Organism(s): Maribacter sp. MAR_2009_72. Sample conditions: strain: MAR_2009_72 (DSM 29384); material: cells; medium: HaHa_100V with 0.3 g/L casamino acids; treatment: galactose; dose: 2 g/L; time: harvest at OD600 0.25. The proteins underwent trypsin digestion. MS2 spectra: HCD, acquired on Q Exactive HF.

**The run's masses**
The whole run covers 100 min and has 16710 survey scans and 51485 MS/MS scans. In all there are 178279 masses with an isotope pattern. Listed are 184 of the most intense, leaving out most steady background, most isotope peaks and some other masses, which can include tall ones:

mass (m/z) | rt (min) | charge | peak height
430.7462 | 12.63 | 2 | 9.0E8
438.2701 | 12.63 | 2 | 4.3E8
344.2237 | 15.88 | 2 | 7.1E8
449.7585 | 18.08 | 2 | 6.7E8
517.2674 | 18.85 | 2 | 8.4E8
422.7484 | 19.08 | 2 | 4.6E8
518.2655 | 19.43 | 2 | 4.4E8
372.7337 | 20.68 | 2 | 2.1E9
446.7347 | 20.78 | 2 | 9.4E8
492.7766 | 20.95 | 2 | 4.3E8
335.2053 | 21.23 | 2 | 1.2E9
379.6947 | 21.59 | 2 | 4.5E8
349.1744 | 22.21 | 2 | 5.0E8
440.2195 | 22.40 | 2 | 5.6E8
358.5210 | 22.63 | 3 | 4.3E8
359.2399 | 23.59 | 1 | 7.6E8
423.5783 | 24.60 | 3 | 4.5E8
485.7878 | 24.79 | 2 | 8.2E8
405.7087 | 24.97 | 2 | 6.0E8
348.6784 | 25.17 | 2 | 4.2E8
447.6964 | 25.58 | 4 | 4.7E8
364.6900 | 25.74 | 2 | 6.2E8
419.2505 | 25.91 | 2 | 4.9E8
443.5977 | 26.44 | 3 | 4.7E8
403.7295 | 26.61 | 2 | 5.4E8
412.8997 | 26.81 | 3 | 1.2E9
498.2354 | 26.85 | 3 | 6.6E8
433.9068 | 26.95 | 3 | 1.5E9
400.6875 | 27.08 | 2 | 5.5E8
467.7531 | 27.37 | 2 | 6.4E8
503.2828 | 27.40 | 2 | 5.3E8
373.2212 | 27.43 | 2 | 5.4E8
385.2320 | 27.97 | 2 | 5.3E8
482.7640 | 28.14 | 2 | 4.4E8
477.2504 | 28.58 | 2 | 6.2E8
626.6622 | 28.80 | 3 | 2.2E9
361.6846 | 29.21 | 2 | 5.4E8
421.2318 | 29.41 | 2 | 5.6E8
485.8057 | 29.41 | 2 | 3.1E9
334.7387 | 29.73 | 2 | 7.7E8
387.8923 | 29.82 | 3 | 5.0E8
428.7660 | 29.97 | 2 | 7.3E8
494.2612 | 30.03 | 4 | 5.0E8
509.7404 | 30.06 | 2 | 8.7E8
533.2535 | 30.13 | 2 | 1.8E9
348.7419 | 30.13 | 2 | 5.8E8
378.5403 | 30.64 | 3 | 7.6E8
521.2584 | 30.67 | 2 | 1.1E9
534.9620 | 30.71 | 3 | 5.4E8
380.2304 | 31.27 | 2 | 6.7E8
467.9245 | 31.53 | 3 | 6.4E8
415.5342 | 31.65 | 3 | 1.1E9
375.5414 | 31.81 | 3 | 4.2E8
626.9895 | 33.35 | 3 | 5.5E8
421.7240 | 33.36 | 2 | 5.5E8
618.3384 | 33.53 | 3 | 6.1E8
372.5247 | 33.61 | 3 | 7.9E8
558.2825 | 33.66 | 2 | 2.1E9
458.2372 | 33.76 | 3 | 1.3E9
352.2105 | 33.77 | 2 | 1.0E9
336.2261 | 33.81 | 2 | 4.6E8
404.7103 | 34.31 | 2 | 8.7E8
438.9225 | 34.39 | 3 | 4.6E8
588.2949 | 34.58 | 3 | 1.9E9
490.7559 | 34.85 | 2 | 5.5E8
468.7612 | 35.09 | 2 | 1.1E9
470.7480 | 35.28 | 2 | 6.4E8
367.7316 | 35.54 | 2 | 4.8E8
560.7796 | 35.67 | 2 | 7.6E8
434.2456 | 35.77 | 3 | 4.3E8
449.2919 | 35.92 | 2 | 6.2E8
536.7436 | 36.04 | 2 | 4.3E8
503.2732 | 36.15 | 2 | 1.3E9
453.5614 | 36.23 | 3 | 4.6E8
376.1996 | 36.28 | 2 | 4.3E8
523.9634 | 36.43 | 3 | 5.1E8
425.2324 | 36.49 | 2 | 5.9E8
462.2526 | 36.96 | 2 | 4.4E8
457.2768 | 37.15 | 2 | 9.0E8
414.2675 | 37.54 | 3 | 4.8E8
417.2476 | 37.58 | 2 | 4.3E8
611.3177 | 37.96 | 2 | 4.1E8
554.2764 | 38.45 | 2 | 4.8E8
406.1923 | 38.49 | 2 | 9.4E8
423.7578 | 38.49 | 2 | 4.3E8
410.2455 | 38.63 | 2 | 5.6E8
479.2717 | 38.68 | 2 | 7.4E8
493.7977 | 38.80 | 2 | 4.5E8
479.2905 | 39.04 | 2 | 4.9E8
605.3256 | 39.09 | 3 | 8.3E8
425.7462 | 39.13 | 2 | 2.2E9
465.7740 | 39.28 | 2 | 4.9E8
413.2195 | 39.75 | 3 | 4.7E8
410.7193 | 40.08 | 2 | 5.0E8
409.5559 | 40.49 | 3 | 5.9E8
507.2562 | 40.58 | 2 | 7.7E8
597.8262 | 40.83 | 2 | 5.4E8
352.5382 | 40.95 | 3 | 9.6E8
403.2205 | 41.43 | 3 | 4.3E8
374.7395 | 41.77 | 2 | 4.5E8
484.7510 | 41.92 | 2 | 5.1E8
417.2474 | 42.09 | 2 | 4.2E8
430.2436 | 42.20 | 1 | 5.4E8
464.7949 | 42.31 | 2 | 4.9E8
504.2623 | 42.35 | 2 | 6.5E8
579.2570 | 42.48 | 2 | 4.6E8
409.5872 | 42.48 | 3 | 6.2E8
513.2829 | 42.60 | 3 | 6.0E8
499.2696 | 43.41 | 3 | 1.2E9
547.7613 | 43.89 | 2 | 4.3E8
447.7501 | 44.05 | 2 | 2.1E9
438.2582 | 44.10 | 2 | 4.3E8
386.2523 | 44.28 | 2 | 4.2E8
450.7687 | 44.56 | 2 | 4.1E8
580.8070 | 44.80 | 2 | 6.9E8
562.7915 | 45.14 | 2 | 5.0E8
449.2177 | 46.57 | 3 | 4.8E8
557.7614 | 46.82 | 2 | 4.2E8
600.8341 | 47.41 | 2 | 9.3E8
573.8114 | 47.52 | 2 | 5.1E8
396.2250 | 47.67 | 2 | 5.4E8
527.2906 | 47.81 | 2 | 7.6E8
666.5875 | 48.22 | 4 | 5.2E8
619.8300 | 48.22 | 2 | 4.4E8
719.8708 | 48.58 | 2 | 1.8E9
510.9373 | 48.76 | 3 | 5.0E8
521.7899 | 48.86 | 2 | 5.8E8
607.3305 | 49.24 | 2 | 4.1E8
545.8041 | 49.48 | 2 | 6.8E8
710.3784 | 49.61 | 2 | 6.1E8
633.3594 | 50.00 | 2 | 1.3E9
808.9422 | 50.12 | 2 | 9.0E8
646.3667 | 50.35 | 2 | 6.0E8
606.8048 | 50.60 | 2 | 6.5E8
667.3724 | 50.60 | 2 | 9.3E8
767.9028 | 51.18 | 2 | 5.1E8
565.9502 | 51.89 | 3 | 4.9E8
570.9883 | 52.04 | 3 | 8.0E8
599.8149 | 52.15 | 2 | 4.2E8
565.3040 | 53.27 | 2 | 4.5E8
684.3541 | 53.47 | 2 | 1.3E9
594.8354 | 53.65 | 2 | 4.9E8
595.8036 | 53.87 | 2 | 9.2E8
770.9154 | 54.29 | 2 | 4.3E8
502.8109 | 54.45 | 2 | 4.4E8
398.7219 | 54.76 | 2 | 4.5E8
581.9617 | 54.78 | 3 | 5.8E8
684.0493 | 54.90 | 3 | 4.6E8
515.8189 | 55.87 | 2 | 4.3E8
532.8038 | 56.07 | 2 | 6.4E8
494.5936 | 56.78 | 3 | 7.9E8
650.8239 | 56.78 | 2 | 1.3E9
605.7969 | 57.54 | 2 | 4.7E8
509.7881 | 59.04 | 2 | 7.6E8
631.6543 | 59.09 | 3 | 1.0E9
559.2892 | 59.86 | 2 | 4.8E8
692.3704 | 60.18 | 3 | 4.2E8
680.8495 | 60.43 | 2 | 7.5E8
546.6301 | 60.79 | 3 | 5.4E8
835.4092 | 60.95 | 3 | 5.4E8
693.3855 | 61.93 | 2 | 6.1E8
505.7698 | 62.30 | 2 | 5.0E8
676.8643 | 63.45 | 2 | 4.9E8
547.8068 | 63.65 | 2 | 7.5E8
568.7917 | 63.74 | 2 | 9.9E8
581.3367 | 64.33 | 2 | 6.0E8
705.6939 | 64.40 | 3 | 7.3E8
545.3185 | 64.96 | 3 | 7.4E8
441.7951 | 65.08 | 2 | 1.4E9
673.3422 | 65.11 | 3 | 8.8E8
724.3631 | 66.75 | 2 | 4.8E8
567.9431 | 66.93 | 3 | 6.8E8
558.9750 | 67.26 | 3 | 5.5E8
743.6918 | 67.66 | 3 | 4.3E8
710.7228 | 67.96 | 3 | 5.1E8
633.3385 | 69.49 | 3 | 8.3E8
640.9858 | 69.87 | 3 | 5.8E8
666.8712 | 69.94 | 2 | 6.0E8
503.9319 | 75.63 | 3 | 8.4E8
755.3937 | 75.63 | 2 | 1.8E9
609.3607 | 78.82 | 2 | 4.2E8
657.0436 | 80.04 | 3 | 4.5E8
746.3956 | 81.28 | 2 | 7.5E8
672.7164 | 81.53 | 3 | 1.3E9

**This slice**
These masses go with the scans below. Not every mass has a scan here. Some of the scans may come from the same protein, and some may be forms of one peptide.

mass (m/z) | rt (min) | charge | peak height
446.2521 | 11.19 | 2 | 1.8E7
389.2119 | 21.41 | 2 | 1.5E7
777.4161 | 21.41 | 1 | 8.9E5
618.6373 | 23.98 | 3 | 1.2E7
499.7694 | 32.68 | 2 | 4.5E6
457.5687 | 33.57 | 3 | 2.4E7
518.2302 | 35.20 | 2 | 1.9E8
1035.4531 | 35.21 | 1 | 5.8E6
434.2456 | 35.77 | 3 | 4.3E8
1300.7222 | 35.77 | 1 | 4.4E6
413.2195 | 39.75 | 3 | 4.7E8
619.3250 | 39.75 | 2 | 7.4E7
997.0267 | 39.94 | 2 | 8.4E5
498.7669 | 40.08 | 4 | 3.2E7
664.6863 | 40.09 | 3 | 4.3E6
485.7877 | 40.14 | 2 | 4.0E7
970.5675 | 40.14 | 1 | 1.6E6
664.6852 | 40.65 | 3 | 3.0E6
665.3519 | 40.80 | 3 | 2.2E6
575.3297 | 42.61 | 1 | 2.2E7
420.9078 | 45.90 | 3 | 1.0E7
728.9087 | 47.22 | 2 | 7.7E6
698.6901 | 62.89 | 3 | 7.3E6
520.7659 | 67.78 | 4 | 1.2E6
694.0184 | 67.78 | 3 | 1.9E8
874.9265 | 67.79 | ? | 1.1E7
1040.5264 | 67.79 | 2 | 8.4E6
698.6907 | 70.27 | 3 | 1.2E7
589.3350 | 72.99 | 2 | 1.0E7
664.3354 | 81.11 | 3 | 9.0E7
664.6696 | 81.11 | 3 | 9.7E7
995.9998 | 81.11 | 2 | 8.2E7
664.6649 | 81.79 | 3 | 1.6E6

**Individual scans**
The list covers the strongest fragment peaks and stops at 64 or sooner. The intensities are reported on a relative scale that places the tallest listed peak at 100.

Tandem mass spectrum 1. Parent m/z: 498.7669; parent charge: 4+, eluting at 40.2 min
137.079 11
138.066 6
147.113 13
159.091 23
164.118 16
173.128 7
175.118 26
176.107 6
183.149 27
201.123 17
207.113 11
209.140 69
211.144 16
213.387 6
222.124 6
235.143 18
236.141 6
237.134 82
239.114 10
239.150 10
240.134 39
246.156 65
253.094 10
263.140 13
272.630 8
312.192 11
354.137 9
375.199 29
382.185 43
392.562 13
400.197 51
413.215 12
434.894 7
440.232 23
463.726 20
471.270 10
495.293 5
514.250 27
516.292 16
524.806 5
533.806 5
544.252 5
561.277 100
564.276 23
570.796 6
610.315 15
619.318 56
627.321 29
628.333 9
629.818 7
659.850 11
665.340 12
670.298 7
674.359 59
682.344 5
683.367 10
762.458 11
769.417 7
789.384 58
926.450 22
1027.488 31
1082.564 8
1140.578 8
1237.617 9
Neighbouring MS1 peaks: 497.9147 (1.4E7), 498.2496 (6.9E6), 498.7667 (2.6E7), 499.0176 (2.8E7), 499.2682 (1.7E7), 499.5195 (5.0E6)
Peak identities:
- y1, 175.118
- y2, 246.156
- y3, 375.199
- y4, 561.277
- y5, 674.359
- y6, 789.384
- y7, 926.450
- y7(2+), 463.726
- y8, 1027.488
- y8(2+), 514.250
- y9, 1140.578
- y9(2+), 570.796
- y10, 1237.617
- y10(2+), 619.318
- y10(3+), 413.215
- y11(2+), 683.367
- b2, 237.134
- b3, 400.197
- b5, 627.321
- b9(2+), 533.806
- b11(2+), 659.850
- b11(3+), 440.232
- y4-17, 544.252
- y4-17(2+), 272.630
- y10-18(2+), 610.315
- b3-18, 382.185
- b9-18(2+), 524.806
- a2, 209.140
- internal PL-28, 183.149
- internal PL, 211.144
- internal VY-28, 235.143
- internal TH, 239.114
- internal HD, 253.094
- internal VY, 263.140
- internal PLT, 312.192
- internal THD, 354.137
- internal PLTHD, 564.276
- immonium W, 159.091
Peptide: HVYVQKPLTHDIWEAR - 99%
From: Oxidoreductase family, NAD-binding Rossmann fold (SAMN05192540_1267, A0A1H4LDE0, Maribacter dokdonensis)

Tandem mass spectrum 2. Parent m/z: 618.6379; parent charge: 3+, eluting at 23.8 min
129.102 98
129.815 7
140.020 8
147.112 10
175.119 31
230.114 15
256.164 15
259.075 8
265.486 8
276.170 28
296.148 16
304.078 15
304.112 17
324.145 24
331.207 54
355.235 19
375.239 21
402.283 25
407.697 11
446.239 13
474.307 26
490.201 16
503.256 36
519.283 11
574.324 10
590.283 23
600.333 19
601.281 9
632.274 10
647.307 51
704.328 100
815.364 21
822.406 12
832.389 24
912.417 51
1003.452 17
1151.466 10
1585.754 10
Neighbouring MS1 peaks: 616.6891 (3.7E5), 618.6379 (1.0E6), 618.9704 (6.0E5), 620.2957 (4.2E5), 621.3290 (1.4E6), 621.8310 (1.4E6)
Peak identities:
- y1, 175.119
- y3, 331.207
- y4, 446.239
- y5, 503.256
- y6, 590.283
- y7, 647.307
- y8, 704.328
- y9, 832.389
- y11, 1003.452
- b2, 276.170
- b3, 375.239
- b4, 474.307
- y9-17, 815.364
- y9-18(2+), 407.697
- internal TQ, 230.114
Peptide: FKVVTQM[Oxidation]GNQGGSGDGVR as its M+1 isotope - 98%
From: Oxidoreductase family, NAD-binding Rossmann fold (SAMN05192540_1267, A0A1H4LDE0, Maribacter dokdonensis)

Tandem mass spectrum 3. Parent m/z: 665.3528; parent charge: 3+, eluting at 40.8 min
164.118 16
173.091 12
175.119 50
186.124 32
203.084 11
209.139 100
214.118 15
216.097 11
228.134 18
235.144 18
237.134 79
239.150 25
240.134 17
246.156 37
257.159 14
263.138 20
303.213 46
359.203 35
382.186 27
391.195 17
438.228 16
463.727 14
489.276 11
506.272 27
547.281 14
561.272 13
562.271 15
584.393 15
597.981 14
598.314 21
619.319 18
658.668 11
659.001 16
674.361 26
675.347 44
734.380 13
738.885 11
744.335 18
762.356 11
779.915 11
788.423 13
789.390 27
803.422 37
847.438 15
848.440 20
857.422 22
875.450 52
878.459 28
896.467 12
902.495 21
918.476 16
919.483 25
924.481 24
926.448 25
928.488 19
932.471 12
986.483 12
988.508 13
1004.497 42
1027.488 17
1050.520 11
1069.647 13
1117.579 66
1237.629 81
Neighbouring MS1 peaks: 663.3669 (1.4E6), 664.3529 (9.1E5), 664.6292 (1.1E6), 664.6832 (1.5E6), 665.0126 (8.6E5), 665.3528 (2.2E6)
Peak identities:
- y1, 175.119
- y2, 246.156
- y4, 561.272
- y5, 674.361
- y6, 789.390
- y7, 926.448
- y7(2+), 463.727
- y8, 1027.488
- y10, 1237.629
- y10(2+), 619.319
- y14(2+), 878.459
- b2, 237.134
- y12-17(2+), 738.885
- y13-17(2+), 788.423
- y15-17(2+), 919.483
- b3-18, 382.186
- a2, 209.139
- internal YVQ, 391.195
- y4 13C, 562.271
Peptide: HVYVQKPLTHDIWEAR as its M+2 isotope - 95%
From: Oxidoreductase family, NAD-binding Rossmann fold (SAMN05192540_1267, A0A1H4LDE0, Maribacter dokdonensis)

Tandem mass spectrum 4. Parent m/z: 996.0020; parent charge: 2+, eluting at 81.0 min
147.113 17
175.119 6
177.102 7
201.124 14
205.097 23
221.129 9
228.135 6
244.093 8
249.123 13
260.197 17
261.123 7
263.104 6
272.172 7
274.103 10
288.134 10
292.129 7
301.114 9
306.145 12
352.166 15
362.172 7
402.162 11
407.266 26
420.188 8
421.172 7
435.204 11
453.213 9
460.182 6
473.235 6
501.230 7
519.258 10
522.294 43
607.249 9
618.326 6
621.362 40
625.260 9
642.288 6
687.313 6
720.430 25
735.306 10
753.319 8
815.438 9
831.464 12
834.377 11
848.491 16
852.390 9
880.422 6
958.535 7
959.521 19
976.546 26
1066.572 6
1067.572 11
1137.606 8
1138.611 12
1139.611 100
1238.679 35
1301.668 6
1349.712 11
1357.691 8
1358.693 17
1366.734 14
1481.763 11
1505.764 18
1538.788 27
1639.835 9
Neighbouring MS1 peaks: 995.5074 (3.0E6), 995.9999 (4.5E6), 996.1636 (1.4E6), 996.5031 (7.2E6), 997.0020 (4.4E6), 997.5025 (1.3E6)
Peak identities:
- y1, 147.113
- y2, 260.197
- y3, 407.266
- y4, 522.294
- y5, 621.362
- y6, 720.430
- y7, 848.491
- y8, 976.546
- y9, 1139.611
- y10, 1238.679
- y11, 1366.734
- y12, 1481.763
- y13, 1538.788
- y14, 1639.835
- b2, 205.097
- b3, 352.166
- b4, 453.213
- b6, 625.260
- b7, 753.319
- b8, 852.390
- y7-17, 831.464
- y8-18, 958.535
- y8-17, 959.521
- y11-17, 1349.712
- b4-18, 435.204
- b6-18, 607.249
- b7-18, 735.306
- b8-18, 834.377
- a2, 177.102
- internal FT-28, 221.129
- internal QV, 228.135
- internal DQ, 244.093
- internal FT, 249.123
- internal DF, 263.104
- internal TGD, 274.103
- internal GFT-18, 288.134
- internal YQ, 292.129
- internal GDQ, 301.114
- internal GFT, 306.145
- internal VDF, 362.172
- internal TGDQ, 402.162
- internal YQQ, 420.188
- internal FTGD, 421.172
- internal QVYQ, 519.258
Peptide: FGFTGDQVYQQVVDFLK - 99%
From: transketolase (SAMN05192540_3600, A0A1H4TXI5, Maribacter dokdonensis)

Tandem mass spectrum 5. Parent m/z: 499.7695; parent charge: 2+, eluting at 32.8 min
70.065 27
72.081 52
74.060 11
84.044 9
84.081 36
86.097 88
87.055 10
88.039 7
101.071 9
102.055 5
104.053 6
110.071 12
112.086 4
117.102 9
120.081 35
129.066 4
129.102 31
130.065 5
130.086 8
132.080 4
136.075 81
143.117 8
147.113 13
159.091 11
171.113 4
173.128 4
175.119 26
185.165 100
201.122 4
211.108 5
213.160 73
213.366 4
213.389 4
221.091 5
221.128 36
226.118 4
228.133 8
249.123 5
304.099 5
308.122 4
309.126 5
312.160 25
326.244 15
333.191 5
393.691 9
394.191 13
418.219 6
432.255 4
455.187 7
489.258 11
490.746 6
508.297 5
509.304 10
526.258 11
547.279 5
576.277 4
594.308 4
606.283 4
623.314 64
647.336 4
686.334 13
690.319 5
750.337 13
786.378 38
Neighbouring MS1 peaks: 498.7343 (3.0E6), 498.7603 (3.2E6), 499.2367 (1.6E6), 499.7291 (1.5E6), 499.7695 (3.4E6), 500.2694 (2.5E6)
Peak identities:
- y1, 175.119
- y4, 526.258
- y5, 623.314
- y5(2+), 312.160
- y6, 786.378
- y6(2+), 393.691
- b2, 213.160
- y5-17, 606.283
- a2, 185.165
- immonium P, 70.065
- immonium V, 72.081
- immonium T, 74.060
- immonium L/I, 86.097
- immonium R-17, 112.086
- immonium Y, 136.075
Peptide: VIYPSYTR - 50%
From: Tryptophan-rich sensory protein (SAMN05192540_3630, A0A1H4TZJ4, Maribacter dokdonensis), if the peptide is right

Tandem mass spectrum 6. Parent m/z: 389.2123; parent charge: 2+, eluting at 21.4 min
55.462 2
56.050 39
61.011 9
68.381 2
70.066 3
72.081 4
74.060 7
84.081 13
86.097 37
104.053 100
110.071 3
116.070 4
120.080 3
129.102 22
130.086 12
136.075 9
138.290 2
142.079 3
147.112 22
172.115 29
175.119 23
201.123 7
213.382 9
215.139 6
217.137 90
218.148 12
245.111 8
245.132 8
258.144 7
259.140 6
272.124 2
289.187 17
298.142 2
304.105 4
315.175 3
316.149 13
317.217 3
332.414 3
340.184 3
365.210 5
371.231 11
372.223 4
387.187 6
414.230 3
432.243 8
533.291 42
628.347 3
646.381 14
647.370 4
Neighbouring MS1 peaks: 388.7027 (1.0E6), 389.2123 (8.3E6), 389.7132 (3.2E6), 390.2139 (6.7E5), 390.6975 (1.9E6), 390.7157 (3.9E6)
Peak identities:
- y1, 147.112
- y2, 218.148
- y3, 289.187
- y4, 432.243
- y5, 533.291
- y6, 646.381
- b2, 245.132
- y1-18, 129.102
- y1-17, 130.086
- y2-17, 201.123
- y4-18, 414.230
- y5-18(2+), 258.144
- y6-17(2+), 315.175
- a2, 217.137
- internal LT, 215.139
- internal TE[Methyl], 245.111
- internal TE[Methyl]A, 316.149
- internal TE[Methyl]AA, 387.187
- immonium T, 74.060
- immonium K-17, 84.081
- immonium L/I, 86.097
- immonium M, 104.053
Peptide: MLTE[Methyl]AAK - 90%
From: Oxidoreductase family, NAD-binding Rossmann fold (SAMN05192540_1267, A0A1H4LDE0, Maribacter dokdonensis)

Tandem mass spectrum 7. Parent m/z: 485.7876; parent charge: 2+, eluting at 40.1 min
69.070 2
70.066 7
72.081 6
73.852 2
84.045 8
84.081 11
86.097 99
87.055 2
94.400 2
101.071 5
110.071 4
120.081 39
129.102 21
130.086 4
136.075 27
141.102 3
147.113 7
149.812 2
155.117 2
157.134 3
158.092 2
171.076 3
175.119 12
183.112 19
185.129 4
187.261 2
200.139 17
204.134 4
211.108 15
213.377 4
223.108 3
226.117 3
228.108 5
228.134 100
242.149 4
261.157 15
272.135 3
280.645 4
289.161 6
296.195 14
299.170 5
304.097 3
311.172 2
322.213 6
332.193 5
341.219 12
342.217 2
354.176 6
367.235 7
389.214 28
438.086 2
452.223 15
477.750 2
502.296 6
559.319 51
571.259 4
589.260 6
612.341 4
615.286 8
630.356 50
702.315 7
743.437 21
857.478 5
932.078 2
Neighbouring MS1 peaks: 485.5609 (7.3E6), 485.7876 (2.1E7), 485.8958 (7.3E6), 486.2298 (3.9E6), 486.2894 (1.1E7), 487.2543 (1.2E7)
Peak identities:
- y1, 147.113
- y2, 204.134
- y3, 261.157
- y4, 332.193
- y5, 389.214
- y6, 502.296
- y7, 559.319
- y8, 630.356
- y9, 743.437
- y10, 857.478
- b2, 228.134
- b3, 341.219
- y1-18, 129.102
- y1-17, 130.086
- b2-17, 211.108
- a2, 200.139
- internal IA-28, 157.134
- internal IA, 185.129
- internal IAG, 242.149
- internal NIA, 299.170
- immonium K-17, 84.081
- immonium L/I, 86.097
- immonium N, 87.055
Peptide: LNIAGIGAGGK - 99%
From: Oxidoreductase family, NAD-binding Rossmann fold (SAMN05192540_1267, A0A1H4LDE0, Maribacter dokdonensis)

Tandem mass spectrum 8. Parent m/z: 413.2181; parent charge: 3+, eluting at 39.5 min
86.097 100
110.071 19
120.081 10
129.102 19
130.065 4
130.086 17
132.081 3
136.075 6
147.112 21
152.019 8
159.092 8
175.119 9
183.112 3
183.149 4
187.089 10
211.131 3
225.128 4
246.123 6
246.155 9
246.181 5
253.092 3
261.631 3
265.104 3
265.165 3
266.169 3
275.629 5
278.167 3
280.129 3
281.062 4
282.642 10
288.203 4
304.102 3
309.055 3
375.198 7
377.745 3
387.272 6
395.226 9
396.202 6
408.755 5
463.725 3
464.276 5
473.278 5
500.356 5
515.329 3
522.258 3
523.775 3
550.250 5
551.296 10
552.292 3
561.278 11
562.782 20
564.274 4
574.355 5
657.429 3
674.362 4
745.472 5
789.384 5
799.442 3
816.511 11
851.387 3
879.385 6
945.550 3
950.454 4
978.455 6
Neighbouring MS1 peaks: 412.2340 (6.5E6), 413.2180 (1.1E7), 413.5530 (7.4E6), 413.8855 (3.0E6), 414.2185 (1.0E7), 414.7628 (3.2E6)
Against scan 1, the neutral mass is about 754.41 Da lighter. The peaks in common include scan 1's y1, y2, y3, y4, y5, y6 and y7(2+). Moved by the same mass, divided by the ion's charge: that scan's b11(2+) to 282.642 (b5(2+) here).
Peak identities:
- y1, 175.119
- y2, 246.155
- y3, 375.198
- y4, 561.278
- y5, 674.362
- y6, 789.384
- y7(2+), 463.725
- b4(2+), 225.128
- b5, 564.274
- b5(2+), 282.642
- a2, 183.149
- immonium L/I, 86.097
- immonium H, 110.071
- immonium W, 159.092
Peptide: PLTHDIWEAR - 98%
From: Oxidoreductase family, NAD-binding Rossmann fold (SAMN05192540_1267, A0A1H4LDE0, Maribacter dokdonensis)

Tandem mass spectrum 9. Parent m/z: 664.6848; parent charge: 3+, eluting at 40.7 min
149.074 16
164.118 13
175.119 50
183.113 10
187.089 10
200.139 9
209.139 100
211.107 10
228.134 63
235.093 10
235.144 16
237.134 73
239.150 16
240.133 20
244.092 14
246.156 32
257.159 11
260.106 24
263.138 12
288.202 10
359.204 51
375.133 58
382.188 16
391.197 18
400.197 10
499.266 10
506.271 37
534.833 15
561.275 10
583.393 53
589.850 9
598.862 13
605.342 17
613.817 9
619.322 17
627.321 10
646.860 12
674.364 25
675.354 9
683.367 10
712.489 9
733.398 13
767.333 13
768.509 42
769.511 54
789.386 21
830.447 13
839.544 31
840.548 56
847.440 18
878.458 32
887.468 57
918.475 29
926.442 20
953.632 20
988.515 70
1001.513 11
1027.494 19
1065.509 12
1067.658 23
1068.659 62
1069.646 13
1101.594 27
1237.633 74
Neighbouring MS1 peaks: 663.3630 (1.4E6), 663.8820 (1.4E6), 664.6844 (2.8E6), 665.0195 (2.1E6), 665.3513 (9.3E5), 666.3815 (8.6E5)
The same neutral mass as scan 1, in a different charge state and at about the same time. Recurring here: that scan's y4, y5, y6, y7, y8, y10, y10(2+) and y11(2+).
Peak identities:
- y1, 175.119
- y2, 246.156
- y4, 561.275
- y5, 674.364
- y6, 789.386
- y7, 926.442
- y8, 1027.494
- y10, 1237.633
- y10(2+), 619.322
- y11(2+), 683.367
- y14(2+), 878.458
- b2, 237.134
- b3, 400.197
- b4, 499.266
- b5, 627.321
- b3-18, 382.188
- a2, 209.139
- internal YVQ, 391.197
Peptide: HVYVQKPLTHDIWEAR - 99%
From: Oxidoreductase family, NAD-binding Rossmann fold (SAMN05192540_1267, A0A1H4LDE0, Maribacter dokdonensis)
Probably mixed in: LNLTGSNNNIIR (2+, m/z 664.87): b2 228.134, y2 288.202, y7 830.447, y8 887.468, y9 988.515, y10 1101.594

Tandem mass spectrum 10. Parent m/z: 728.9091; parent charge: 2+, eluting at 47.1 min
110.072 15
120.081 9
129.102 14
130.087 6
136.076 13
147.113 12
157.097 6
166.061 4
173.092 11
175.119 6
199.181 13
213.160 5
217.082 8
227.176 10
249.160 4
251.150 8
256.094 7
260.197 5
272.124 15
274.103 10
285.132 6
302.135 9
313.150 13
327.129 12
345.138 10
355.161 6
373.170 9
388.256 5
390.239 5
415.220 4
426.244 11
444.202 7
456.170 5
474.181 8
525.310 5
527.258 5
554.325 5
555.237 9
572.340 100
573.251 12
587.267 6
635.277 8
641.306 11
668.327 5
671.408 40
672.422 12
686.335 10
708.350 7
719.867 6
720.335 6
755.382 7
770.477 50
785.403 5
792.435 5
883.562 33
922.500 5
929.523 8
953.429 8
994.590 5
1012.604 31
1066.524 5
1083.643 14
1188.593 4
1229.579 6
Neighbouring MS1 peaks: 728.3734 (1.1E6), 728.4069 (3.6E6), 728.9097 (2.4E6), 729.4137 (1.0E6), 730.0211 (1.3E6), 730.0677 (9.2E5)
Peak identities:
- y1, 147.113
- y2, 260.197
- y4, 388.256
- y6, 572.340
- y7, 671.408
- y8, 770.477
- y9, 883.562
- y10, 1012.604
- y11, 1083.643
- b2, 157.097
- b3, 272.124
- b4, 373.170
- b6, 573.251
- b7, 686.335
- b8, 785.403
- y1-17, 130.087
- y6-18, 554.325
- y10-18, 994.590
- b4-18, 355.161
- b6-18, 555.237
- b7-18, 668.327
- a2, 129.102
- internal TA, 173.092
- internal IV, 213.160
- internal DT, 217.082
- internal GDT-18, 256.094
- internal GDT, 274.103
- internal TAE, 302.135
- internal PSGA, 313.150
- internal GDTA, 345.138
- internal TAEI, 415.220
Peptide: VGDTAEIVVPSGAIK as its M+1 isotope - 99%

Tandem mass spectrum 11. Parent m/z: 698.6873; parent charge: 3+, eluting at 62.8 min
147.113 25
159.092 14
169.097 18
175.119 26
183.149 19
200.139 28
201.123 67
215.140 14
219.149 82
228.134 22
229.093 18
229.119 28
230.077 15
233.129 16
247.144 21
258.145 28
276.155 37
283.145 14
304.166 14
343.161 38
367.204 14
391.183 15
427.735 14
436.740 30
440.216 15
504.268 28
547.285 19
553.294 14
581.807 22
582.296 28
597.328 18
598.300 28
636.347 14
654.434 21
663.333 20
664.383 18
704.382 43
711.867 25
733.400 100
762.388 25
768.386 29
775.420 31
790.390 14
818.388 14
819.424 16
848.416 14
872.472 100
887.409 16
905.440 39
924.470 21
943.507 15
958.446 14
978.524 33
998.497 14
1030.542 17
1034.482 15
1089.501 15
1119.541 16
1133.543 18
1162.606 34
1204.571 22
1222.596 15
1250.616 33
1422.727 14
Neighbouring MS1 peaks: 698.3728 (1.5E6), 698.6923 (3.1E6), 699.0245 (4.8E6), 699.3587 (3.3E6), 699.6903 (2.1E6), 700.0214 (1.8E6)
Peak identities:
- y1, 147.113
- y2, 276.155
- y3, 391.183
- y4, 504.268
- y6, 704.382
- y7, 775.420
- y8, 872.472
- y8(2+), 436.740
- y9, 943.507
- y10, 1030.542
- y12, 1250.616
- y17(2+), 924.470
- b2, 247.144
- b3, 304.166
- b11, 1222.596
- y2-18, 258.145
- y8-18(2+), 427.735
- b10-18, 1133.543
- b11-18, 1204.571
- a2, 219.149
- internal PATVLD, 597.328
Peptide: VFGLE[Methyl]HFGYSAPATVLDEK - 85%
From: transketolase (SAMN05192540_3600, A0A1H4TXI5, Maribacter dokdonensis)

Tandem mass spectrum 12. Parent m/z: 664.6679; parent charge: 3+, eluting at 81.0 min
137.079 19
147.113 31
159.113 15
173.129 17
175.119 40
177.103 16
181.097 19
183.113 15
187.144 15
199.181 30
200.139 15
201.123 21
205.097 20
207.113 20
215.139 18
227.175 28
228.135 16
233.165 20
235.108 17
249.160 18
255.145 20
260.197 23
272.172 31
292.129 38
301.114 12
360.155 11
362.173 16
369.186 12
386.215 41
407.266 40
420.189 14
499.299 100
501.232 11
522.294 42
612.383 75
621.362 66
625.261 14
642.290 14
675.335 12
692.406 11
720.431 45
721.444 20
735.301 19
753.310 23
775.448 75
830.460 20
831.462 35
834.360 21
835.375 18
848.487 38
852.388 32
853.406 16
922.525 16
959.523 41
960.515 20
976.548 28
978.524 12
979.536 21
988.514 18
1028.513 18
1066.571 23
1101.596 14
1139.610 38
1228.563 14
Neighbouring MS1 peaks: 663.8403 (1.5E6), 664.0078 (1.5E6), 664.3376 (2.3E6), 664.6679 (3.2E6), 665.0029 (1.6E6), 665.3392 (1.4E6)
Peak identities:
- y1, 147.113
- y2, 260.197
- y3, 407.266
- y4, 522.294
- y5, 621.362
- y6, 720.431
- y7, 848.487
- y8, 976.548
- y9, 1139.610
- b2, 205.097
- b6, 625.261
- b8, 852.388
- y7-17, 831.462
- y8-17, 959.523
- a2, 177.103
- internal GDQ, 301.114
- internal VDF, 362.173
- internal YQQ, 420.189
Peptide: FGFTGDQVYQQVVDFLK as its M+1 isotope - 99%
From: transketolase (SAMN05192540_3600, A0A1H4TXI5, Maribacter dokdonensis)

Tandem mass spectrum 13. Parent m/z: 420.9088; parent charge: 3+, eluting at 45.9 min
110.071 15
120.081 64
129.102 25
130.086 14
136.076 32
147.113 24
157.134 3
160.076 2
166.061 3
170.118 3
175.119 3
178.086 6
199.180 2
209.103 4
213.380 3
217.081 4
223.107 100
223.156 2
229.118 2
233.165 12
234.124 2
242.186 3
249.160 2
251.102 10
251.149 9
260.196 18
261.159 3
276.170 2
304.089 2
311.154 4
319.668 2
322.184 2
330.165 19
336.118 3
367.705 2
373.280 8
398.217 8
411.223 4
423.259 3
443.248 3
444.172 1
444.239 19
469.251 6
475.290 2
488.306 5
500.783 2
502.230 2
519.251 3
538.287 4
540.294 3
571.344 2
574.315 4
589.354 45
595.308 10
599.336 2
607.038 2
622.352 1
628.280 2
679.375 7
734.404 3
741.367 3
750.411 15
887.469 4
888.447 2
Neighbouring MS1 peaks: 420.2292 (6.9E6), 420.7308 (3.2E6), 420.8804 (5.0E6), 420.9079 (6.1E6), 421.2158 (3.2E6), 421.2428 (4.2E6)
Peak identities:
- y1, 147.113
- y2, 260.196
- y4, 475.290
- y5, 622.352
- y6, 679.375
- y7, 750.411
- y9(2+), 500.783
- y10(2+), 574.315
- b2, 261.159
- b8, 887.469
- b8(2+), 444.239
- y1-18, 129.102
- y1-17, 130.086
- y2-18, 242.186
- a2, 233.165
- internal LHA, 322.184
- internal FLH, 398.217
- immonium H, 110.071
- immonium F, 120.081
Peptide: LFLHAGFTNLK - 99%
From: Serine/threonine protein phosphatase 1 (SAMN05192545_3618, A0ABY0UYQ4, Maribacter dokdonensis)

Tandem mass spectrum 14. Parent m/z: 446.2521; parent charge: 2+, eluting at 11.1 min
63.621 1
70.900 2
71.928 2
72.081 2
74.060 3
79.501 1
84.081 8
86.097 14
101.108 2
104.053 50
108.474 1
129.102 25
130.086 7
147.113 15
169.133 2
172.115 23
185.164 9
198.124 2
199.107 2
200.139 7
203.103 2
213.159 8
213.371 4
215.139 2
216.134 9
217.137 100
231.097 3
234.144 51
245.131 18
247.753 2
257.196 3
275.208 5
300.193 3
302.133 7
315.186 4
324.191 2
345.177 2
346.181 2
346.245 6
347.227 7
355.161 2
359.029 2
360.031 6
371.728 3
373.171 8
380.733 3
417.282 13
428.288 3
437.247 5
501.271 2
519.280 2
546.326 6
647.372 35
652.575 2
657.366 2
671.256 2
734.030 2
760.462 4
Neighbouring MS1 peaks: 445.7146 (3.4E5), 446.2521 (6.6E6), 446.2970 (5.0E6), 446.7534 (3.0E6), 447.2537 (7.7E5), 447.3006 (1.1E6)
Against scan 6, the neutral mass is about 114.08 Da heavier. The peaks in common include that scan's b2 and y1. Shifted by that mass: scan 6's y4 to 546.326 (y5 here), y5 to 647.372 (y6 here), y6 to 760.462 (y7 here).
Peak identities:
- y1, 147.113
- y2, 275.208
- y3, 346.245
- y4, 417.282
- y5, 546.326
- y6, 647.372
- y6(2+), 324.191
- y7, 760.462
- y7(2+), 380.733
- b2, 245.131
- b3, 346.181
- y1-18, 129.102
- y1-17, 130.086
- y2-18, 257.196
- y6-18(2+), 315.186
- y7-18(2+), 371.728
- a2, 217.137
- prec-18(2+), 437.247
- internal AK, 200.139
- internal TE-28, 203.103
- internal LT, 215.139
- internal TE, 231.097
- internal TEA, 302.133
- internal TEAA, 373.171
- immonium T, 74.060
- immonium K-17, 84.081
- immonium L/I, 86.097
- immonium K, 101.108
- immonium M, 104.053
Peptide: MLTEAAKK - 99%
From: Oxidoreductase family, NAD-binding Rossmann fold (SAMN05192540_1267, A0A1H4LDE0, Maribacter dokdonensis)

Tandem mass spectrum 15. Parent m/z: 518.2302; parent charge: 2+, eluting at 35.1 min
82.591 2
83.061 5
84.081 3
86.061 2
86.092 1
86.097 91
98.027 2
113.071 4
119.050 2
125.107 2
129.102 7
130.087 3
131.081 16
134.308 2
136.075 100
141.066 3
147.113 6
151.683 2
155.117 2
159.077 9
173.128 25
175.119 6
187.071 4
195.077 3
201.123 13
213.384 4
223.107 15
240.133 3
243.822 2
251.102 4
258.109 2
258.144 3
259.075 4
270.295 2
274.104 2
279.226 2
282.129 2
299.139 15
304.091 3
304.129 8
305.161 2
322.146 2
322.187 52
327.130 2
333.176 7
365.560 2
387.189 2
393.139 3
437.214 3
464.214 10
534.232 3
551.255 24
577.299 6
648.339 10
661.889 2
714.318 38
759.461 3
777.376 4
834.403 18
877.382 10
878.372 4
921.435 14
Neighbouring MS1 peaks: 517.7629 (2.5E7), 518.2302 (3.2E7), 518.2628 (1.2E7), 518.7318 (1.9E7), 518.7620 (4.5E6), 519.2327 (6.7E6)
Peak identities:
- y1, 175.119
- y2, 322.187
- y3, 437.214
- y4, 551.255
- y5, 714.318
- y6, 877.382
- b2, 159.077
- y2-17, 305.161
- y4-17, 534.232
- b2-18, 141.066
- b3-18, 304.129
- a2, 131.081
- internal SY-28, 223.107
- internal SY, 251.102
- internal YND, 393.139
- immonium Y, 136.075
Peptide: ASYYNDFR - 99%
From: Oxidoreductase family, NAD-binding Rossmann fold (SAMN05192540_1267, A0A1H4LDE0, Maribacter dokdonensis)
Probably mixed in: LSGEALMGEK (2+, m/z 517.76): y1 147.113, b2 201.123, b3 258.144, y3 333.176, b4 387.189, y4 464.214, y5 577.299, y6 648.339, y7 777.376, y8 834.403, y9 921.435

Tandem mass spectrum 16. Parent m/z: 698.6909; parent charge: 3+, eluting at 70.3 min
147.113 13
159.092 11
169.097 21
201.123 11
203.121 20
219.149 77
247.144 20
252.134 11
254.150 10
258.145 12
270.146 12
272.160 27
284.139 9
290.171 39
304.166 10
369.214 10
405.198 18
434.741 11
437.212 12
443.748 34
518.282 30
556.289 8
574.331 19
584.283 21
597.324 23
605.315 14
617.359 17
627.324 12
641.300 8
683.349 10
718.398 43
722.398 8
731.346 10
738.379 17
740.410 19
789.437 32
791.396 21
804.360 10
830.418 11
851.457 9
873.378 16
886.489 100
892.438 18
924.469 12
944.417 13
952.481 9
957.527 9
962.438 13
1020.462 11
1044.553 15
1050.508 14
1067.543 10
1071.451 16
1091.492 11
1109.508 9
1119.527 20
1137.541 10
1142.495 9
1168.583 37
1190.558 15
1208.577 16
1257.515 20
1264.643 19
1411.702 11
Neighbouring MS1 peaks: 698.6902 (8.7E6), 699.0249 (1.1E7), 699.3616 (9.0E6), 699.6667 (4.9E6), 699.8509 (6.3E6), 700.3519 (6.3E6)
Same precursor as scan 11, but 8 min later. A modification may sit on another residue here, which would move the fragments between the two sites. The peaks in common include that scan's b2, b3, y1 and y17(2+).
Peak identities:
- y1, 147.113
- y2, 290.171
- y3, 405.198
- y4, 518.282
- y6, 718.398
- y7, 789.437
- y8, 886.489
- y8(2+), 443.748
- y9, 957.527
- y10, 1044.553
- y12, 1264.643
- y13, 1411.702
- y17(2+), 924.469
- b2, 247.144
- b3, 304.166
- b6, 683.349
- b7, 830.418
- b9, 1050.508
- b10, 1137.541
- b11, 1208.577
- y2-18, 272.160
- y8-18(2+), 434.741
- b10-18, 1119.527
- b11-18, 1190.558
- a2, 219.149
- internal AP, 169.097
- internal TV, 201.123
- internal PAT-18, 252.134
- internal PAT, 270.146
- internal PATV, 369.214
- internal GLEH, 437.212
- internal PATVLD, 597.324
Peptide: VFGLEHFGYSAPATVLDE[Methyl]K - 90%
From: transketolase (SAMN05192540_3600, A0A1H4TXI5, Maribacter dokdonensis)

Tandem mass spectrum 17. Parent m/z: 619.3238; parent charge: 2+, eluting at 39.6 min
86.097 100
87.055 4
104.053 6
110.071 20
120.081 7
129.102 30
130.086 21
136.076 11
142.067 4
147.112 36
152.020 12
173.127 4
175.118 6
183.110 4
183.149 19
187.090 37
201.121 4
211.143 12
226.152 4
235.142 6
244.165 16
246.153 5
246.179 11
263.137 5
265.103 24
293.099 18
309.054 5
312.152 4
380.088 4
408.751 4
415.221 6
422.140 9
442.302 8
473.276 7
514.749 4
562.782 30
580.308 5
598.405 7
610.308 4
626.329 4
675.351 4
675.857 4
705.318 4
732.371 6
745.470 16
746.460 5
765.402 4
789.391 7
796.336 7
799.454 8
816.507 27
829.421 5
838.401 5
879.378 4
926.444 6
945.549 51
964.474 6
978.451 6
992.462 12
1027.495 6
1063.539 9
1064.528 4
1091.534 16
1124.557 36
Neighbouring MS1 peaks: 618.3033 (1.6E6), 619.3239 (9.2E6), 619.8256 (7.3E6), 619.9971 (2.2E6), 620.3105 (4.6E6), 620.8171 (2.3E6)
Peak identities:
- y1, 175.118
- y2, 246.153
- y6, 789.391
- y7, 926.444
- y8, 1027.495
- b2, 211.143
- a2, 183.149
- prec-18(2+), 610.308
- immonium L/I, 86.097
- immonium H, 110.071
Peptide: PLTHDIWEAR - 45%
From: Oxidoreductase family, NAD-binding Rossmann fold (SAMN05192540_1267, A0A1H4LDE0, Maribacter dokdonensis), if the peptide is right

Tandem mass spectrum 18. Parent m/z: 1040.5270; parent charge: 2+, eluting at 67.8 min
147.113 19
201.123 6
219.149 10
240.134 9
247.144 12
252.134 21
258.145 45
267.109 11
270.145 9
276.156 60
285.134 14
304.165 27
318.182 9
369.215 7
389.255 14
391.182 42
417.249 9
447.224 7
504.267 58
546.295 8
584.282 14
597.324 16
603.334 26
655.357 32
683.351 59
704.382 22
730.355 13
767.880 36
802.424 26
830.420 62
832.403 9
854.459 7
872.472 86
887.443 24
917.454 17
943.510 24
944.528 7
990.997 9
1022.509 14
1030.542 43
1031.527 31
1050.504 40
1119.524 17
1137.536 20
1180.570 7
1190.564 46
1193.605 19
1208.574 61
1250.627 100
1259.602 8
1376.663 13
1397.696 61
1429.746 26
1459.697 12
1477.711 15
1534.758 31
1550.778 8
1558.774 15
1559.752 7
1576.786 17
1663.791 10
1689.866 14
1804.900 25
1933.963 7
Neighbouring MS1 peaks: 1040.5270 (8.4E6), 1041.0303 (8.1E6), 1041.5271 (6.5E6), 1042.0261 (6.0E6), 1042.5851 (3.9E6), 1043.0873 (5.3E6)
Compared with scan 11, the neutral mass is about 14.00 Da lighter. Shared peaks include that scan's y2, y3, y4, y6, y8, y9, y10 and y12. Shifted by that mass, divided by the ion's charge: that scan's b11 to 1208.574, y17(2+) to 917.454.
Peak identities:
- y1, 147.113
- y2, 276.156
- y3, 391.182
- y4, 504.267
- y5, 603.334
- y6, 704.382
- y8, 872.472
- y9, 943.510
- y10, 1030.542
- y11, 1193.605
- y12, 1250.627
- y13, 1397.696
- y14, 1534.758
- y14(2+), 767.880
- y15, 1663.791
- y15(2+), 832.403
- y17(2+), 917.454
- y18(2+), 990.997
- b2, 247.144
- b3, 304.165
- b4, 417.249
- b5, 546.295
- b6, 683.351
- b7, 830.420
- b8, 887.443
- b9, 1050.504
- b10, 1137.536
- b11, 1208.574
- b13, 1376.663
- b14, 1477.711
- b15, 1576.786
- b16, 1689.866
- b17, 1804.900
- y2-18, 258.145
- y8-18, 854.459
- b10-18, 1119.524
- b11-18, 1190.564
- b14-18, 1459.697
- b14-18(2+), 730.355
- b15-18, 1558.774
- a2, 219.149
- a4, 389.255
- a6, 655.357
- a7, 802.424
- a9, 1022.509
- internal TV, 201.123
- internal APA, 240.134
- internal PAT-18, 252.134
- internal EH, 267.109
- internal PAT, 270.145
- internal HF, 285.134
- internal FGL, 318.182
- internal PATV, 369.215
- internal FGLE, 447.224
- internal PATVLD, 597.324
Peptide: VFGLEHFGYSAPATVLDEK - 99%
From: transketolase (SAMN05192540_3600, A0A1H4TXI5, Maribacter dokdonensis)

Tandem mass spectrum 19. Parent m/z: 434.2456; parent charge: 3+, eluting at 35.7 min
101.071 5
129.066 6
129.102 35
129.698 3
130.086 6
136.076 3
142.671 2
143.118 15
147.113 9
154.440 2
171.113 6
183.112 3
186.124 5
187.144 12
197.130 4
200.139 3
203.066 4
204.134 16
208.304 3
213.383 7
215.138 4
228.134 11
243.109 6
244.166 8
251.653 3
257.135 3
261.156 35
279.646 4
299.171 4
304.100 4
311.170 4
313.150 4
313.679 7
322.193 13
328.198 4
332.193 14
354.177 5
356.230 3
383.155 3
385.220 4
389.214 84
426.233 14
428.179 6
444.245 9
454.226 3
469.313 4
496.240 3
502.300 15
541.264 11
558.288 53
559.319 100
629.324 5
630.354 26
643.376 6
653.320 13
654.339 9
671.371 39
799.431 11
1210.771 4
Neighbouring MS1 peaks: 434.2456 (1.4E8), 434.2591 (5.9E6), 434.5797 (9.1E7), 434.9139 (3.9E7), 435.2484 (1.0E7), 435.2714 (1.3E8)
Compared with scan 7, the neutral mass is about 330.15 Da heavier. The peaks in common include scan 7's y1, y2, y3, y4, y5, y6, y7 and y8. Moved by the same mass: that scan's b2 to 558.288 (b5 here), b3 to 671.371 (b6 here).
Peak identities:
- y1, 147.113
- y2, 204.134
- y3, 261.156
- y4, 332.193
- y5, 389.214
- y6, 502.300
- y6(2+), 251.653
- y7, 559.319
- y8, 630.354
- b2, 203.066
- b4, 444.245
- b5, 558.288
- b5(2+), 279.646
- b6, 671.371
- b8, 799.431
- y1-18, 129.102
- y1-17, 130.086
- y2-18, 186.124
- b3-18, 313.150
- b4-18, 426.233
- b5-17, 541.264
- b6-17, 654.339
- a6, 643.376
- internal AG-28, 101.071
- internal AG, 129.066
- internal GI-28, 143.118
- internal GI, 171.113
- internal LN-28, 200.139
- internal LN, 228.134
- internal GAGG, 243.109
- internal NIA, 299.171
- internal KLN, 356.230
- internal KLNI, 469.313
Peptide: SDKLNIAGIGAGGK - 99%
From: Oxidoreductase family, NAD-binding Rossmann fold (SAMN05192540_1267, A0A1H4LDE0, Maribacter dokdonensis)

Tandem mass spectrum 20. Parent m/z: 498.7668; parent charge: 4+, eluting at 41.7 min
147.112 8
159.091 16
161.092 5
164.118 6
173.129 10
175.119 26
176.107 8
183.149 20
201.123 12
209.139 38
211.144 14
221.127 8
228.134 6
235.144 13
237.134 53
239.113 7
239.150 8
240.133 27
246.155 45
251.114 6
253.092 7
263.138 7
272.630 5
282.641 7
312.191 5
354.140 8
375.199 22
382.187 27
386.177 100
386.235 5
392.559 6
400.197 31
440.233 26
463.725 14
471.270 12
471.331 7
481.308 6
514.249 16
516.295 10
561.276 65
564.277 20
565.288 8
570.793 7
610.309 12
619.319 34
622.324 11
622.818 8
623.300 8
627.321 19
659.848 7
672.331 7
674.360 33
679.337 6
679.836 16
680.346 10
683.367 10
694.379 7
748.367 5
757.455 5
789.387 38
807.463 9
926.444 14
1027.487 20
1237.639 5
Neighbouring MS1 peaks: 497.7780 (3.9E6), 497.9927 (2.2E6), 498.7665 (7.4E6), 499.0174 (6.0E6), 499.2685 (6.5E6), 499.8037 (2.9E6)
The same precursor as scan 1, but 2 min later. The peaks in common include scan 1's y7, y7(2+), y8, y8(2+), y9(2+), y10, y10(2+) and y11(2+).
Peak identities:
- y1, 175.119
- y2, 246.155
- y3, 375.199
- y4, 561.276
- y5, 674.360
- y6, 789.387
- y7, 926.444
- y7(2+), 463.725
- y8, 1027.487
- y8(2+), 514.249
- y9(2+), 570.793
- y10, 1237.639
- y10(2+), 619.319
- y11(2+), 683.367
- b2, 237.134
- b3, 400.197
- b5, 627.321
- b11(2+), 659.848
- b11(3+), 440.233
- y4-17(2+), 272.630
- b3-18, 382.187
- a2, 209.139
- internal PL-28, 183.149
- internal PL, 211.144
- internal VQ, 228.134
- internal VY-28, 235.144
- internal TH, 239.113
- internal HD, 253.092
- internal VY, 263.138
- internal PLT, 312.191
- internal THD, 354.140
- internal PLTHD, 564.277
- immonium W, 159.091
Peptide: HVYVQKPLTHDIWEAR - 99%
From: Oxidoreductase family, NAD-binding Rossmann fold (SAMN05192540_1267, A0A1H4LDE0, Maribacter dokdonensis)

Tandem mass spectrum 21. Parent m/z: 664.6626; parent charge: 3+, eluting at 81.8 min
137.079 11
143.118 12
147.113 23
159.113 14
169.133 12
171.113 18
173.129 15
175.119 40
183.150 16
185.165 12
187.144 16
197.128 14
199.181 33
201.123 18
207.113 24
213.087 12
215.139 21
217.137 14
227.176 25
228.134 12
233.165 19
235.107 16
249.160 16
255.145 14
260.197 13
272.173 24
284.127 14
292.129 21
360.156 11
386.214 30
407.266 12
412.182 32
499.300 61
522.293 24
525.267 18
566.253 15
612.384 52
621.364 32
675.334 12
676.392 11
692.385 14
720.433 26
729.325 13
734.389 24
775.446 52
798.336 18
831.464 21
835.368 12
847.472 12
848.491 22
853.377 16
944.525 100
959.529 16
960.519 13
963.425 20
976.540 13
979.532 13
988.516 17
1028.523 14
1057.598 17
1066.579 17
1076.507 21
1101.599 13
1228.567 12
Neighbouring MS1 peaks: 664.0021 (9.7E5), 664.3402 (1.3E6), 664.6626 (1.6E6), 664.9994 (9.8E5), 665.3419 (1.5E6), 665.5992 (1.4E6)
Against scan 4, this peptide measures about 0.98 Da heavier. Recurring here: that scan's y1, y2, y3, y4, y5, y6, y7 and y8. Moved by the same mass: that scan's b8 to 853.377.
Peak identities:
- y1, 147.113
- y2, 260.197
- y3, 407.266
- y4, 522.293
- y5, 621.364
- y6, 720.433
- y7, 848.491
- y8, 976.540
- b8, 853.377
- y7-17, 831.464
- y8-17, 959.529
- b8-18, 835.368
Peptide: FGFTGDQ[Deamidated]VYQQVVDFLK - 90%
From: transketolase (SAMN05192540_3600, A0A1H4TXI5, Maribacter dokdonensis)

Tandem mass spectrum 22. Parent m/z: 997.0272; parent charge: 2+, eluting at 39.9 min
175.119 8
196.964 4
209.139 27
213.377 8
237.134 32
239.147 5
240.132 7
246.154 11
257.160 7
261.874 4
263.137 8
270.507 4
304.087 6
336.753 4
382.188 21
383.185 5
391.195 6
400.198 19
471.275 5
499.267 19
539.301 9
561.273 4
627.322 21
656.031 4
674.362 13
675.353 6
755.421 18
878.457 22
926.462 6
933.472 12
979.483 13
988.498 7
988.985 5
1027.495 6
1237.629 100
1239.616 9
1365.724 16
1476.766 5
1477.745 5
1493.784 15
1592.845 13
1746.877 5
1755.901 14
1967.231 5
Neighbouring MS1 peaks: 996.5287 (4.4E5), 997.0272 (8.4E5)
Peak identities:
- y1, 175.119
- y2, 246.154
- y4, 561.273
- y5, 674.362
- y7, 926.462
- y8, 1027.495
- y10, 1237.629
- y11, 1365.724
- y12, 1493.784
- y13, 1592.845
- y14, 1755.901
- y14(2+), 878.457
- b2, 237.134
- b3, 400.198
- b4, 499.267
- b5, 627.322
- b6, 755.421
- b14, 1746.877
- y12-17, 1476.766
- b3-18, 382.188
- a2, 209.139
- internal QK, 257.160
- internal VY, 263.137
- internal YVQ, 391.195
Peptide: HVYVQKPLTHDIWEAR as its M+1 isotope - 99%
From: Oxidoreductase family, NAD-binding Rossmann fold (SAMN05192540_1267, A0A1H4LDE0, Maribacter dokdonensis)

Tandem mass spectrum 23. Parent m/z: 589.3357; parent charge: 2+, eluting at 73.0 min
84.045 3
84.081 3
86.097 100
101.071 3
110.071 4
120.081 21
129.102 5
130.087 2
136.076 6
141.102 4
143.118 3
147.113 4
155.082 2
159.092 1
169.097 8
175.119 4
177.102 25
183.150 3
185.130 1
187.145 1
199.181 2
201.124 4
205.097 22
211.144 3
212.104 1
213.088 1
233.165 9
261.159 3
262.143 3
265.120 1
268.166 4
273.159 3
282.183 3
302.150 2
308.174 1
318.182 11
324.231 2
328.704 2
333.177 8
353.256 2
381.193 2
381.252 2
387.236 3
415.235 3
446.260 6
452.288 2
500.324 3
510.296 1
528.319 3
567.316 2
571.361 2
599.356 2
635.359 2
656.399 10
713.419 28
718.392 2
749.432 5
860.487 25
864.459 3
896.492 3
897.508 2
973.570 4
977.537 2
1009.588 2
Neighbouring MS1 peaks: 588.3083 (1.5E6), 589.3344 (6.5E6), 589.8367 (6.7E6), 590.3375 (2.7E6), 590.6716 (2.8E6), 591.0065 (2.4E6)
Peak identities:
- y1, 147.113
- y2, 262.143
- y3, 333.177
- y4, 446.260
- y6, 656.399
- y6(2+), 328.704
- y7, 713.419
- y8, 860.487
- y9, 973.570
- b2, 205.097
- b3, 318.182
- y1-18, 129.102
- y1-17, 130.087
- a2, 177.102
- internal GP, 155.082
- internal PL-28, 183.150
- internal LA, 185.130
- internal PL, 211.144
- internal FI-28, 233.165
- internal FI, 261.159
- internal GPL, 268.166
- internal FGP, 302.150
- internal GPLL, 381.252
- internal IFGP, 415.235
- internal PLLAD, 510.296
- immonium K-17, 84.081
- immonium L/I, 86.097
- immonium F, 120.081
Peptide: GFIFGPLLADK - 99%

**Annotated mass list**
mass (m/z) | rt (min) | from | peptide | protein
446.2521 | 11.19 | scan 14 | MLTEAAKK | Oxidoreductase family, NAD-binding Rossmann fold (A0A1H4LDE0)
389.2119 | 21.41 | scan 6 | MLTE[Methyl]AAK | Oxidoreductase family, NAD-binding Rossmann fold (A0A1H4LDE0)
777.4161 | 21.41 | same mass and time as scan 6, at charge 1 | MLTE[Methyl]AAK | Oxidoreductase family, NAD-binding Rossmann fold (A0A1H4LDE0)
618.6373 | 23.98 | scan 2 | FKVVTQM[Oxidation]GNQGGSGDGVR as its M+1 isotope | Oxidoreductase family, NAD-binding Rossmann fold (A0A1H4LDE0)
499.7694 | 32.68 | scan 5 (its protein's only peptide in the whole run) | VIYPSYTR (only a guess) | Tryptophan-rich sensory protein (A0A1H4TZJ4), if the peptide is right (rests on one peptide)
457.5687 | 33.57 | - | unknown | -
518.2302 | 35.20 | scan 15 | ASYYNDFR | Oxidoreductase family, NAD-binding Rossmann fold (A0A1H4LDE0)
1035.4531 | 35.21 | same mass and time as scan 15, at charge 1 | ASYYNDFR | Oxidoreductase family, NAD-binding Rossmann fold (A0A1H4LDE0)
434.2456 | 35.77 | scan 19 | SDKLNIAGIGAGGK | Oxidoreductase family, NAD-binding Rossmann fold (A0A1H4LDE0)
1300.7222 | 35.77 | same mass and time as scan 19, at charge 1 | SDKLNIAGIGAGGK | Oxidoreductase family, NAD-binding Rossmann fold (A0A1H4LDE0)
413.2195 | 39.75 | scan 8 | PLTHDIWEAR | Oxidoreductase family, NAD-binding Rossmann fold (A0A1H4LDE0)
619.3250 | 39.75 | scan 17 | PLTHDIWEAR (only a guess) | Oxidoreductase family, NAD-binding Rossmann fold (A0A1H4LDE0), if the peptide is right
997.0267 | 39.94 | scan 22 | HVYVQKPLTHDIWEAR as its M+1 isotope | Oxidoreductase family, NAD-binding Rossmann fold (A0A1H4LDE0)
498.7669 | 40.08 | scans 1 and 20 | HVYVQKPLTHDIWEAR | Oxidoreductase family, NAD-binding Rossmann fold (A0A1H4LDE0)
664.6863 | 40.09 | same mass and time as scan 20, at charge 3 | HVYVQKPLTHDIWEAR | Oxidoreductase family, NAD-binding Rossmann fold (A0A1H4LDE0)
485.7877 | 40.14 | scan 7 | LNIAGIGAGGK | Oxidoreductase family, NAD-binding Rossmann fold (A0A1H4LDE0)
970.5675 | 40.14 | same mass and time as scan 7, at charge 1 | LNIAGIGAGGK | Oxidoreductase family, NAD-binding Rossmann fold (A0A1H4LDE0)
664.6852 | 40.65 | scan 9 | HVYVQKPLTHDIWEAR | Oxidoreductase family, NAD-binding Rossmann fold (A0A1H4LDE0)
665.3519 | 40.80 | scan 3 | HVYVQKPLTHDIWEAR as its M+2 isotope | Oxidoreductase family, NAD-binding Rossmann fold (A0A1H4LDE0)
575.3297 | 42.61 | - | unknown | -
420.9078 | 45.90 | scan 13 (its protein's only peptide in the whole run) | LFLHAGFTNLK | Serine/threonine protein phosphatase 1 (A0ABY0UYQ4) (rests on one peptide)
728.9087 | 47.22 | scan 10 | VGDTAEIVVPSGAIK as its M+1 isotope | -
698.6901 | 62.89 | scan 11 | VFGLE[Methyl]HFGYSAPATVLDEK | transketolase (A0A1H4TXI5)
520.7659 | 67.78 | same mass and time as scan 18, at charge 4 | VFGLEHFGYSAPATVLDEK | transketolase (A0A1H4TXI5)
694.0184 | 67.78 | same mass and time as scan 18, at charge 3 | VFGLEHFGYSAPATVLDEK | transketolase (A0A1H4TXI5)
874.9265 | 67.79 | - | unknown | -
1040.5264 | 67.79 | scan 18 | VFGLEHFGYSAPATVLDEK | transketolase (A0A1H4TXI5)
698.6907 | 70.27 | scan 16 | VFGLEHFGYSAPATVLDE[Methyl]K | transketolase (A0A1H4TXI5)
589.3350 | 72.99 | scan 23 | GFIFGPLLADK | -
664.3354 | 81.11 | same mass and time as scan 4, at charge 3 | FGFTGDQVYQQVVDFLK | transketolase (A0A1H4TXI5)
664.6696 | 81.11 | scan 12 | FGFTGDQVYQQVVDFLK as its M+1 isotope | transketolase (A0A1H4TXI5)
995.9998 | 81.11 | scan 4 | FGFTGDQVYQQVVDFLK | transketolase (A0A1H4TXI5)
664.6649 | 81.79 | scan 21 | FGFTGDQ[Deamidated]VYQQVVDFLK | transketolase (A0A1H4TXI5)

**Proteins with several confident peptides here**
- Scans 1, 2, 3, 6, 7, 8, 9, 14, 15, 19, 20 and 22: 8 peptides of Oxidoreductase family, NAD-binding Rossmann fold (SAMN05192540_1267, A0A1H4LDE0, Maribacter dokdonensis). These scans cover residues 44-57, 94-101 and 136-177 of its 485 residues. Scan 17 may belong here too.
- Scans 4, 11, 12, 16, 18 and 21: 2 peptides of transketolase (SAMN05192540_3600, A0A1H4TXI5, Maribacter dokdonensis). These scans cover residues 641-676 of its 676 residues.